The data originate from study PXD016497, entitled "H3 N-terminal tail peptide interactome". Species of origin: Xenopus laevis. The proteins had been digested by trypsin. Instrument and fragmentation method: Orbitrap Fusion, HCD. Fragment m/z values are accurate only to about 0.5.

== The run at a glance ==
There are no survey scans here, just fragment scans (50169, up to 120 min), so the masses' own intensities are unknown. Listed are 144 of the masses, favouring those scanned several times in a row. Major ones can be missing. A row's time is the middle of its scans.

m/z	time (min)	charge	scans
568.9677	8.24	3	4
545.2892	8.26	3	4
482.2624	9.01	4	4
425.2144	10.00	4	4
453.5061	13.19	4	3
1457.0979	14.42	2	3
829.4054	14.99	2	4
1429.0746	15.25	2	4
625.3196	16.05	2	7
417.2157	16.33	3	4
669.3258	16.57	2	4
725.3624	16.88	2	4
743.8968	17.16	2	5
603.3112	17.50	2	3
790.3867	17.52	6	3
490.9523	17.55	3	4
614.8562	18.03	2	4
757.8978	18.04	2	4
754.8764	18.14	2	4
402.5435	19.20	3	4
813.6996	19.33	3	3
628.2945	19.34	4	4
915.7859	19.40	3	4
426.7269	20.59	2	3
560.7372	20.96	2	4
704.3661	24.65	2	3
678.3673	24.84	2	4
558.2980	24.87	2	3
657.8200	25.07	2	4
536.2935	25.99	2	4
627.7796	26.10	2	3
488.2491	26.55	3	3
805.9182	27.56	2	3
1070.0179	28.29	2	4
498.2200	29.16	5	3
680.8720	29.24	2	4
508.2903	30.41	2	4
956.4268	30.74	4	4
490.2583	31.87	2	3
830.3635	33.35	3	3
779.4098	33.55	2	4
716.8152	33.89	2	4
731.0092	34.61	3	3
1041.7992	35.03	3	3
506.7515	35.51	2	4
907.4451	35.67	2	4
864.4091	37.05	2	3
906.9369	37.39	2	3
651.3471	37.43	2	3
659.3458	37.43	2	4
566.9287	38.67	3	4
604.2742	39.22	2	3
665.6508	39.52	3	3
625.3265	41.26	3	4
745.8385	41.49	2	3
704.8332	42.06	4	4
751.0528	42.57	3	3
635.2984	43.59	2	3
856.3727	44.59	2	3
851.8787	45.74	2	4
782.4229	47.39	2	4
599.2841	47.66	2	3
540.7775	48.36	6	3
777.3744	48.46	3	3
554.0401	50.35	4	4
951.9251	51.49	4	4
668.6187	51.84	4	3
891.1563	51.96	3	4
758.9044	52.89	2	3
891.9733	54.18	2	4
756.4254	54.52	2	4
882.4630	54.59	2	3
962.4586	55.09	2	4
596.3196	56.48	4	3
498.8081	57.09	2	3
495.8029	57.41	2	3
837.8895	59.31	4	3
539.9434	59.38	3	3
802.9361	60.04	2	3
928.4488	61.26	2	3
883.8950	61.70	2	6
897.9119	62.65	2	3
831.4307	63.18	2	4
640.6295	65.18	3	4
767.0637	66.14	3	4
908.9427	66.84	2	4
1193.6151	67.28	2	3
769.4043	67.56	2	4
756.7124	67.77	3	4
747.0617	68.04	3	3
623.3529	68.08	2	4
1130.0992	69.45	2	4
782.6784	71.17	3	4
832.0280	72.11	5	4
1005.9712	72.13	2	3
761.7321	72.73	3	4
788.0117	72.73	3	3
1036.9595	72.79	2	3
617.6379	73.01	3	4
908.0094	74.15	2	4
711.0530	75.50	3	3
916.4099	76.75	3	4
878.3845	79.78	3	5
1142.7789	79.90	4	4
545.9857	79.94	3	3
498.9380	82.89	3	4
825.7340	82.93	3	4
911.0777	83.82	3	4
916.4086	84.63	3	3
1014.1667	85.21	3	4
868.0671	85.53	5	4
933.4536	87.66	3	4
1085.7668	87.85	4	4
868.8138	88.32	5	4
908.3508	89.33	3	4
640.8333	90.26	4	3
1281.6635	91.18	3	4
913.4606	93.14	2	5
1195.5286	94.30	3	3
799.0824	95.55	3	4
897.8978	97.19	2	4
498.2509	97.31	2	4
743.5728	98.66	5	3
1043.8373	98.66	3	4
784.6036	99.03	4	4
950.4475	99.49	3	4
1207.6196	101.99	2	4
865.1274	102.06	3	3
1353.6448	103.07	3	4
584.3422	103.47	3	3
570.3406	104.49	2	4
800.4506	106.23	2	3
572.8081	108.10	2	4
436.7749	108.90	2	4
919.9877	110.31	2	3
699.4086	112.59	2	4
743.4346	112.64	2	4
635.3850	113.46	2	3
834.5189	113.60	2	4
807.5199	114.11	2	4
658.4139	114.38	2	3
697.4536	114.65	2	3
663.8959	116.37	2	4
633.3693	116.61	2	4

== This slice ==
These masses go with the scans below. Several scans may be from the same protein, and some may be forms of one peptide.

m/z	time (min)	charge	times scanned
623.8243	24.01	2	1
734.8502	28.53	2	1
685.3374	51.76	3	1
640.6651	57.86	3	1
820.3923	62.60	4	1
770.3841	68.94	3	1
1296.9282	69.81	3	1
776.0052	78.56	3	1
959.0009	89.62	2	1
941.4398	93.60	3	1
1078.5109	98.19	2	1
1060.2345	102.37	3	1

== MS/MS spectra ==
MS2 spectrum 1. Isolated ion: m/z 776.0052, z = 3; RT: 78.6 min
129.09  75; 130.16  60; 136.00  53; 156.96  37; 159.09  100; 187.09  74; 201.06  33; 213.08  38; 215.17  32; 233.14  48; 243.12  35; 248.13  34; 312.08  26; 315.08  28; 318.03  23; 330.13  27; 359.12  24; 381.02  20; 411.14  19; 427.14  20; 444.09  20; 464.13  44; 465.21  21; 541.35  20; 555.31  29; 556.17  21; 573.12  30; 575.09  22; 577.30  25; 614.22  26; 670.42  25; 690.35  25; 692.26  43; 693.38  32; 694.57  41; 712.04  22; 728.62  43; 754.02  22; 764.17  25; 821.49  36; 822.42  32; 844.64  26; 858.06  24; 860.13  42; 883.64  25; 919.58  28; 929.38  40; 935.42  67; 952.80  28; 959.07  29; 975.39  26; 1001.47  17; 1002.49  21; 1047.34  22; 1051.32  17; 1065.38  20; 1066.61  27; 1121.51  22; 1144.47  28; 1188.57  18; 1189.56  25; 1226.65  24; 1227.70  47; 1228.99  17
Peak identities: 248.13 (y_2); 464.13 (y_4); 577.30 (y_5); 692.26 (y_6); 821.49 (y_7); 411.14 (y_7²⁺); 935.42 (y_8); 1121.51 (y_9); 315.08 (b_3); 444.09 (b_4); 573.12 (b_5); 860.13 (b_7); 975.39 (b_16²⁺); 129.09 (y_1-H2O); 359.12 (y_3-H2O); 427.14 (b_4-NH3); 159.09 (immonium W)
Top candidate: NSLEEWTTEDWNEDLSETK
How sure: almost certain, 99%
Next best: none
Protein: UBA domain-containing protein (XELAEV_18000138mg, A0A974BQT3)

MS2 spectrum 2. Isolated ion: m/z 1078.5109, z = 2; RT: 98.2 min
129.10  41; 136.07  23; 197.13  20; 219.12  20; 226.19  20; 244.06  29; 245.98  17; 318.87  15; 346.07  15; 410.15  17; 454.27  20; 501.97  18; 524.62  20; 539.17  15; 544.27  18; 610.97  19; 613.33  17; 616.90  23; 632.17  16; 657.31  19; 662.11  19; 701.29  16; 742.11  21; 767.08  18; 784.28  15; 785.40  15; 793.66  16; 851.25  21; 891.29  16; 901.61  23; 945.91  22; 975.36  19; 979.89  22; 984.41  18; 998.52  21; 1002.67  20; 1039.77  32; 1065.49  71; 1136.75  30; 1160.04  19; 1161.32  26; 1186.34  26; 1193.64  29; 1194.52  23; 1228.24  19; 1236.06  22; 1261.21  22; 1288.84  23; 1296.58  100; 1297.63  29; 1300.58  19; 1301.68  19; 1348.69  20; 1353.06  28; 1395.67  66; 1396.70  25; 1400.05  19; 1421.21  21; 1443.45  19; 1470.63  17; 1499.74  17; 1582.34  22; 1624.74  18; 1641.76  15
Peak identities: 784.28 (y_6); 1065.49 (y_9); 1193.64 (y_11); 1296.58 (y_12); 1395.67 (y_13); 662.11 (b_6); 245.98 (b_2 or y_2); 136.07 (immonium Y); 1194.52 (y_11 isotope); 1297.63 (y_12 isotope); 1396.70 (y_13 isotope)
Top candidate: MNADTEVVCGAPAIYLDFAR
How sure: highly likely, 90%
Next best: none
Protein: Triosephosphate isomerase (tpi1, Q7ZWN5)

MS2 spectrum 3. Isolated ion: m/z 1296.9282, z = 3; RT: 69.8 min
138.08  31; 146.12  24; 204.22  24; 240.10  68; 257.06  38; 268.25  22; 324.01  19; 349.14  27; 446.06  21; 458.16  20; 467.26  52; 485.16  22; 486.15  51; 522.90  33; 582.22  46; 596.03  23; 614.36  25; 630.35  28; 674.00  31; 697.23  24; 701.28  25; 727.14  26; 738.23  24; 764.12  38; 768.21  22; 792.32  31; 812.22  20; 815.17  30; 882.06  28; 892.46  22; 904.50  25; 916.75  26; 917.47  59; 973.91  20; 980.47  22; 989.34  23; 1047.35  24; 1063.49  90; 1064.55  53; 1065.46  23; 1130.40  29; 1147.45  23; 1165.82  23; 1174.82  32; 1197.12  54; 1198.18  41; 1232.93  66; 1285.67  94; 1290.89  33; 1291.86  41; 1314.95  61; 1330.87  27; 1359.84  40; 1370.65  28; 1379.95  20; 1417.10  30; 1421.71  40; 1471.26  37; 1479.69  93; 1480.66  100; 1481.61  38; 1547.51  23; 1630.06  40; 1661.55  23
Peak identities: 349.14 (y_3); 486.15 (y_4); 614.36 (y_5); 701.28 (y_6); 815.17 (y_7); 1063.49 (y_9); 674.00 (y_12²⁺); 738.23 (y_13²⁺); 1197.12 (y_21²⁺); 1232.93 (y_22²⁺); 1370.65 (y_24²⁺); 257.06 (b_2); 1047.35 (b_10); 485.16 (b_5-NH3); 1130.40 (b_11-H2O); 1290.89 (precursor-H2O³⁺); 1064.55 (y_9 isotope)
Top candidate: QQSGTETDTVTFEASQQQQNFGEALVFTNSQHSSR with an M+1 precursor
How sure: more likely than not, 70%
Next best: none
Protein: UBA domain-containing protein (XELAEV_18000138mg, A0A974BQT3), if the peptide is right

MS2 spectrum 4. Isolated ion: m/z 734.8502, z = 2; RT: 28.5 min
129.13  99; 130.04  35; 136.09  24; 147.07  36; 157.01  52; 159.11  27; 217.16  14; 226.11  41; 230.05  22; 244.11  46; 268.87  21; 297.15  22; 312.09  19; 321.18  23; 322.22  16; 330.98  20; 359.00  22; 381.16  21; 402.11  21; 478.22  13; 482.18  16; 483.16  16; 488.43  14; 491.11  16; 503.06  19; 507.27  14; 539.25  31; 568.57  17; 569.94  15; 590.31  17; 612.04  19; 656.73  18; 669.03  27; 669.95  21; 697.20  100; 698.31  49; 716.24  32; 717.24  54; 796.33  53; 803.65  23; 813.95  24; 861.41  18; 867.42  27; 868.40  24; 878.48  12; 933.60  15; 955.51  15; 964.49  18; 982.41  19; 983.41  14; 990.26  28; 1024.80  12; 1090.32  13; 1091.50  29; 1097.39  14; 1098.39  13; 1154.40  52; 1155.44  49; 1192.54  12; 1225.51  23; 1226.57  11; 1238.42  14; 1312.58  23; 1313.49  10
Peak identities: 147.07 (y_1); 381.16 (y_3); 482.18 (y_4); 539.25 (y_5); 697.20 (y_7); 796.33 (y_8); 867.42 (y_9); 982.41 (y_10); 1097.39 (y_11); 1154.40 (y_12); 1225.51 (y_13); 1312.58 (y_14); 656.73 (y_14²⁺); 157.01 (b_2); 244.11 (b_3); 226.11 (b_3-H2O); 297.15 (b_4-H2O); 129.13 (a_2); 698.31 (y_7 isotope); 983.41 (y_10 isotope); 1226.57 (y_13 isotope); 1313.49 (y_14 isotope)
Top candidate: GVSAGDDAVGTGTSFK
How sure: almost certain, 99%
Next best: none
Protein: Elongator complex protein 4 (elp4, Q5XG58)

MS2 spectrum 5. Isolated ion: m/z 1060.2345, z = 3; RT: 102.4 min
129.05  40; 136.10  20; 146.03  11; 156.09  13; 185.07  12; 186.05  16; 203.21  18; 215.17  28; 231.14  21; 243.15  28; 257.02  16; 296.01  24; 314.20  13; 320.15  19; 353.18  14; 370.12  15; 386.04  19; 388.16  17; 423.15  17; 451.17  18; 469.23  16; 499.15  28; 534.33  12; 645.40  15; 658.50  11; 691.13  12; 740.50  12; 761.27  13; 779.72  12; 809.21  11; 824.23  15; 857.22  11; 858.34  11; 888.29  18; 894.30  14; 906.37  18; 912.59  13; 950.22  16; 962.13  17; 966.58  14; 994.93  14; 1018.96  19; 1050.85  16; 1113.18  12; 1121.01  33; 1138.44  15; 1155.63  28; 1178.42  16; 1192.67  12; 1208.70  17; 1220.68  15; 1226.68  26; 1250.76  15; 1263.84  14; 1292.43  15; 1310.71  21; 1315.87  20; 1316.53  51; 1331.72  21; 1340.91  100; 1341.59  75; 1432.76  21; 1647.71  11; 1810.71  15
Peak identities: 156.09 (y_1); 469.23 (y_4); 1310.71 (y_11); 912.59 (y_17²⁺); 962.13 (y_18²⁺); 1018.96 (y_19²⁺); 1121.01 (y_21²⁺); 1292.43 (y_24²⁺); 1340.91 (y_25²⁺); 894.30 (y_25³⁺); 243.15 (b_2); 314.20 (b_3); 499.15 (b_5); 451.17 (y_4-H2O); 1331.72 (y_25-H2O²⁺); 296.01 (b_3-H2O); 353.18 (b_4-H2O); 215.17 (a_2); 824.23 (b_8 or y_7); 1178.42 (y_22²⁺ or b_23²⁺)
Top candidate: ELAGQPDIDGFLVGGASLKPEFIEIINAKH
How sure: highly likely, 90%
Next best: none
Protein: Triosephosphate isomerase (tpi1, Q7ZWN5)

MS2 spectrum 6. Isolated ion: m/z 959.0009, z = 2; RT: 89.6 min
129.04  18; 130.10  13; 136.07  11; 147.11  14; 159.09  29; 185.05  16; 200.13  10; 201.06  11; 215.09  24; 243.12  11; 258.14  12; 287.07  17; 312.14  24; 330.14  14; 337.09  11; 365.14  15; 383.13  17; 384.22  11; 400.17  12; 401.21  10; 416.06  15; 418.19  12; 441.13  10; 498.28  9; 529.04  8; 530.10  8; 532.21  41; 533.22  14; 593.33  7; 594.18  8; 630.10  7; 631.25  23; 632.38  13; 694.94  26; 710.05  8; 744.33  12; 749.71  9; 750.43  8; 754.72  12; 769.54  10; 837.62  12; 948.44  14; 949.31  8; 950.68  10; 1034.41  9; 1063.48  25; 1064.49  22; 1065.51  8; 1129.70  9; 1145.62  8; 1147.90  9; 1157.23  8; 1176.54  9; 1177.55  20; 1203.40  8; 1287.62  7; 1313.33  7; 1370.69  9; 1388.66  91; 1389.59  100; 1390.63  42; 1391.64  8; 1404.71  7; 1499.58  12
Peak identities: 147.11 (y_1); 418.19 (y_4); 532.21 (y_6); 631.25 (y_7); 744.33 (y_8); 948.44 (y_10); 1063.48 (y_11); 1176.54 (y_12); 1388.66 (y_14); 694.94 (y_14²⁺); 529.04 (b_5); 1499.58 (b_15); 129.04 (y_1-H2O); 400.17 (y_4-H2O); 1370.69 (y_14-H2O); 312.14 (b_3-H2O); 383.13 (b_4-H2O); 215.09 (a_2); 243.12 (b_2 or y_2-NH3); 330.14 (b_3 or y_3-NH3); 533.22 (y_6 isotope); 949.31 (y_10 isotope)
Top candidate: ELSAQPDIDGFLVGGASLK
How sure: almost certain, 99%
Next best: none
Protein: a variant or close relative of Triosephosphate isomerase (tpi1, Q7ZWN5)

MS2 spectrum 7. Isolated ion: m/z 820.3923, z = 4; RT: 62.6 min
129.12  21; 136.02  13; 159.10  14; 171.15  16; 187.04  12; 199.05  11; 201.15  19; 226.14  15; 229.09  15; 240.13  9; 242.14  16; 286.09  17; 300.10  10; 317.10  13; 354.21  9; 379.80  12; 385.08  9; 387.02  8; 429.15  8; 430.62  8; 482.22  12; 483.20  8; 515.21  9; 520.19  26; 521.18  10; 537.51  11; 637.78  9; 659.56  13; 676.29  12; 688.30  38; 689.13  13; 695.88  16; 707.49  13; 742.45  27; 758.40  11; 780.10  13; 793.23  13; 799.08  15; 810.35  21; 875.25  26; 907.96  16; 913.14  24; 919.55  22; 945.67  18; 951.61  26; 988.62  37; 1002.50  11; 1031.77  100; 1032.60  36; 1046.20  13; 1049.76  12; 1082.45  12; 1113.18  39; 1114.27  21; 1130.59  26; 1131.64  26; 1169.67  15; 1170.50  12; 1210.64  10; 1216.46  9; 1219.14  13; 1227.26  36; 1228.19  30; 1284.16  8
Peak identities: 758.40 (y_6); 379.80 (y_6²⁺); 1002.50 (y_8); 537.51 (y_9²⁺); 659.56 (y_11²⁺); 688.30 (y_17³⁺); 1113.18 (y_18²⁺); 742.45 (y_18³⁺); 1169.67 (y_19²⁺); 1227.26 (y_20²⁺); 875.25 (y_22³⁺); 187.04 (b_2); 300.10 (b_3); 1046.20 (b_18²⁺); 129.12 (y_1-H2O); 159.10 (a_2); 1031.77 (y_17²⁺ or y_26³⁺); 136.02 (immonium Y)
Top candidate: ADLQNNGIDIYPQKEFDEDAEDRLVNEK
How sure: almost certain, 99%
Next best: none
Protein: Septin-9 isoform X1 (septin9.L, A0A1L8EUK6)

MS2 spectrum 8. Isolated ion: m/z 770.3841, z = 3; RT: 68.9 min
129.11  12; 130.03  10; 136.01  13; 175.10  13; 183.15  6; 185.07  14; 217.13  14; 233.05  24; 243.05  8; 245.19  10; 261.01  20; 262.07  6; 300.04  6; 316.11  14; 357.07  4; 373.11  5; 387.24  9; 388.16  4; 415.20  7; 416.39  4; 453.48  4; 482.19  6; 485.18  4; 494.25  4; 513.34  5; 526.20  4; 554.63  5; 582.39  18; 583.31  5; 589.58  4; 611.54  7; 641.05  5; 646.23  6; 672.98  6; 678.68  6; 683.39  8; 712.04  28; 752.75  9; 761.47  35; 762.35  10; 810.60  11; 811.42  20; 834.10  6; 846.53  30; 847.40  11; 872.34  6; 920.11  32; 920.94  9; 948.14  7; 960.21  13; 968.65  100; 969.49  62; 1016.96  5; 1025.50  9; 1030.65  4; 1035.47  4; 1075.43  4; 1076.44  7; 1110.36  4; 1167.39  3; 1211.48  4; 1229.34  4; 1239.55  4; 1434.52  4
Peak identities: 175.10 (y_1); 1035.47 (y_8); 582.39 (y_9²⁺); 683.39 (y_11²⁺); 712.04 (y_12²⁺); 761.47 (y_13²⁺); 846.53 (y_15²⁺); 920.11 (y_16²⁺); 968.65 (y_17²⁺); 646.23 (y_17³⁺); 1025.50 (y_18²⁺); 261.01 (b_2); 485.18 (y_4-NH3); 243.05 (b_2-H2O); 233.05 (a_2); 752.75 (y_13-H2O²⁺ or y_13-NH3²⁺); 136.01 (immonium Y)
Top candidate: EMIPFAVVGSDQEYQINGRR
How sure: almost certain, 99%
Next best: none
Protein: Septin-9 isoform X1 (septin9.L, A0A1L8EUK6)

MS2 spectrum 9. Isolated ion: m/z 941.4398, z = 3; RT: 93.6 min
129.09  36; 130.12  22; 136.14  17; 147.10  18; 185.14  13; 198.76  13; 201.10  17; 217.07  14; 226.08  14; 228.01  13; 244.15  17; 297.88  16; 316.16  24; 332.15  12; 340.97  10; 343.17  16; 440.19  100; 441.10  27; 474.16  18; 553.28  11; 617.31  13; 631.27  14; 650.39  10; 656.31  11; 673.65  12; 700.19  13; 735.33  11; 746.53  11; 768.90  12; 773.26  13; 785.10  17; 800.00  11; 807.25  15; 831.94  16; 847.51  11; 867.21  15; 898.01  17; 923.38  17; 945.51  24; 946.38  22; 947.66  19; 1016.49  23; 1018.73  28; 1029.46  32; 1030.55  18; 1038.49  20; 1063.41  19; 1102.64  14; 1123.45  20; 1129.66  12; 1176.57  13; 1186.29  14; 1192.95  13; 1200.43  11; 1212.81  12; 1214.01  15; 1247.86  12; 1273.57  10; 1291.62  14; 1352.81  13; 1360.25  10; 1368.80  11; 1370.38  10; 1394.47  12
Peak identities: 147.10 (y_1); 343.17 (y_3); 440.19 (y_4); 553.28 (y_5); 945.51 (y_9); 1016.49 (y_10); 1129.66 (y_11); 217.07 (b_2); 316.16 (b_3); 631.27 (b_5); 1176.57 (b_11); 1291.62 (b_12); 847.51 (b_16²⁺); 129.09 (y_1-H2O); 1273.57 (b_12-H2O); 441.10 (y_4 isotope)
Top candidate: TDVWETGQSDGDDGTEIASSAFLPPVK
How sure: almost certain, 99%
Next best: none
Protein: UBA domain-containing protein (XELAEV_18000138mg, A0A974BQT3)

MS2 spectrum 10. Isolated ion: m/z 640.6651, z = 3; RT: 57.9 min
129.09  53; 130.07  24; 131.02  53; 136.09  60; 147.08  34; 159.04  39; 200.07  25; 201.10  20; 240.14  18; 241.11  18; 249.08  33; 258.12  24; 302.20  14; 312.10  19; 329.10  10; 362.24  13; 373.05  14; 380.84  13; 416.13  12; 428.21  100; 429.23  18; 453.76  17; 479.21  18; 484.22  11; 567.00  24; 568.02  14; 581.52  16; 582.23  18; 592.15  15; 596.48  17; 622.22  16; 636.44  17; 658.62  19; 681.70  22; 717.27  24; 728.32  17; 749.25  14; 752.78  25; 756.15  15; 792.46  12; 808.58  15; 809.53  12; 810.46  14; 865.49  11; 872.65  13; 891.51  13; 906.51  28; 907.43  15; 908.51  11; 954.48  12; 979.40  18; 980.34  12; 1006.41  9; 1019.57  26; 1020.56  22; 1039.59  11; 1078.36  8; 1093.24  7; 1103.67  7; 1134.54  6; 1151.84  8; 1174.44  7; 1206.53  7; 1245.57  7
Peak identities: 147.08 (y_1); 428.21 (y_4); 792.46 (y_7); 906.51 (y_8); 453.76 (y_8²⁺); 1019.57 (y_9); 567.00 (y_10²⁺); 717.27 (y_13²⁺); 752.78 (y_14²⁺); 159.04 (b_2); 416.13 (b_4); 622.22 (b_12²⁺); 129.09 (y_1-H2O); 808.58 (y_15-H2O²⁺); 131.02 (a_2); 429.23 (y_4 isotope); 907.43 (y_8 isotope)
Top candidate: SAQEAADDIINNHLPALK
How sure: almost certain, 99%
Next best: none
Protein: Probable imidazolonepropionase (amdhd1, Q561L6)

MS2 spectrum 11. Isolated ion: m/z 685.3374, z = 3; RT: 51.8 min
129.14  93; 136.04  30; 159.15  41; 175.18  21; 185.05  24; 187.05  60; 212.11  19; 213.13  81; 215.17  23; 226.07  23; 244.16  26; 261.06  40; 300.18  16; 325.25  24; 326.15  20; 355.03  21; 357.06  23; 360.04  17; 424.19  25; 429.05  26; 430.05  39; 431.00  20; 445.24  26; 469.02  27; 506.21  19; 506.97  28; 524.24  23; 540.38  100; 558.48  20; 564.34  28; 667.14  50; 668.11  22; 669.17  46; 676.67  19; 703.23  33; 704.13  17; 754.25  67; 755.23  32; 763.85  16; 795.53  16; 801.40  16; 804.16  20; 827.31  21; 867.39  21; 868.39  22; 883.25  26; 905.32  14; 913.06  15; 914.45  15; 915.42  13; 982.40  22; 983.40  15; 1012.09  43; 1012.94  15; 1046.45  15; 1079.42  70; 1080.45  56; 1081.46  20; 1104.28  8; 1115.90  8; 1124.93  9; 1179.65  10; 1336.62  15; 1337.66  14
Peak identities: 261.06 (y_2); 424.19 (y_3); 667.14 (y_6); 754.25 (y_7); 867.39 (y_8); 982.40 (y_9); 1079.42 (y_10); 540.38 (y_10²⁺); 1336.62 (y_13); 669.17 (y_13²⁺); 244.16 (b_3); 430.05 (b_5); 506.21 (y_4-NH3); 226.07 (b_3-H2O); 129.14 (a_2 or y_1-H2O); 136.04 (immonium Y); 668.11 (y_6 isotope); 755.23 (y_7 isotope); 983.40 (y_9 isotope); 1080.45 (y_10 isotope); 1337.66 (y_13 isotope)
Top candidate: GVSVSSSNTGVPDISGSVYNK
How sure: almost certain, 99%
Next best: none
Protein: UBA domain-containing protein (XELAEV_18000138mg, A0A974BQT3)

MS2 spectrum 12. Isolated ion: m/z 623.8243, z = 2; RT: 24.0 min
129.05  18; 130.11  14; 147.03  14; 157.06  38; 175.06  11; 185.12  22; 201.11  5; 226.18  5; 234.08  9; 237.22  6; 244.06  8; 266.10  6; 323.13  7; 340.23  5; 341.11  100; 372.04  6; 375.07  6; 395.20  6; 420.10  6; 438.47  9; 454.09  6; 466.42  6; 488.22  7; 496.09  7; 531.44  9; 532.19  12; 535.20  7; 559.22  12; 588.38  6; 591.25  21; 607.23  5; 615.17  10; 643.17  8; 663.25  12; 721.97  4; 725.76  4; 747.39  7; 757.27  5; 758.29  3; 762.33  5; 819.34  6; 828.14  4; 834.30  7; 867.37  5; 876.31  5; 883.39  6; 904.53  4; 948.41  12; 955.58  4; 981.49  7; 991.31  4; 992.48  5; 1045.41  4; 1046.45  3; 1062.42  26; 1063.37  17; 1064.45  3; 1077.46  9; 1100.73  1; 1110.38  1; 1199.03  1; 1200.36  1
Peak identities: 147.03 (y_1); 234.08 (y_2); 420.10 (y_3); 535.20 (y_4); 663.25 (y_5); 762.33 (y_6); 876.31 (y_7); 438.47 (y_7²⁺); 991.31 (y_8); 1062.42 (y_9); 532.19 (y_9²⁺); 588.38 (y_10²⁺); 185.12 (b_2); 129.05 (y_1-H2O); 1045.41 (y_9-NH3); 157.06 (a_2); 1046.45 (y_9-NH3 isotope); 1063.37 (y_9 isotope)
Top candidate: AIADNVKDWSK
How sure: almost certain, 99%
Next best: none
Protein: Triosephosphate isomerase (tpi1, Q7ZWN5)

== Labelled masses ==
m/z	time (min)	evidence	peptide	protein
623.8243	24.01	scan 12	AIADNVKDWSK	tpi1
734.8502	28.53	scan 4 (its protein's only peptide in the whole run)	GVSAGDDAVGTGTSFK	elp4 (rests on one peptide)
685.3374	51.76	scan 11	GVSVSSSNTGVPDISGSVYNK	UBA domain-containing protein (A0A974BQT3)
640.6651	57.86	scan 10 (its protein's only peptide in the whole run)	SAQEAADDIINNHLPALK	amdhd1 (rests on one peptide)
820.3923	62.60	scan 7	ADLQNNGIDIYPQKEFDEDAEDRLVNEK	septin9.L
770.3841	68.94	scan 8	EMIPFAVVGSDQEYQINGRR	septin9.L
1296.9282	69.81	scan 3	QQSGTETDTVTFEASQQQQNFGEALVFTNSQHSSR with an M+1 precursor (uncertain)	UBA domain-containing protein (A0A974BQT3), if the peptide is right
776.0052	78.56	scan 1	NSLEEWTTEDWNEDLSETK	UBA domain-containing protein (A0A974BQT3)
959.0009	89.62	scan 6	ELSAQPDIDGFLVGGASLK	a variant or close relative of tpi1
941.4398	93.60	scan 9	TDVWETGQSDGDDGTEIASSAFLPPVK	UBA domain-containing protein (A0A974BQT3)
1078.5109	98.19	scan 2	MNADTEVVCGAPAIYLDFAR	tpi1
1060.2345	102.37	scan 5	ELAGQPDIDGFLVGGASLKPEFIEIINAKH	tpi1

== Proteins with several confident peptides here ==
- Scans 1, 9 and 11: 3 peptides of UBA domain-containing protein (XELAEV_18000138mg, A0A974BQT3). These scans cover residues 276-302, 307-325 and 1067-1087 of its 1184 residues. Scan 3 may belong here too.
- Scans 2, 5, 6 and 12: 4 peptides of Triosephosphate isomerase (tpi1, Q7ZWN5) or of its close relatives.
- Scans 7 and 8: 2 peptides of Septin-9 isoform X1 (septin9.L, A0A1L8EUK6). These scans cover residues 454-481 and 484-503 of its 576 residues.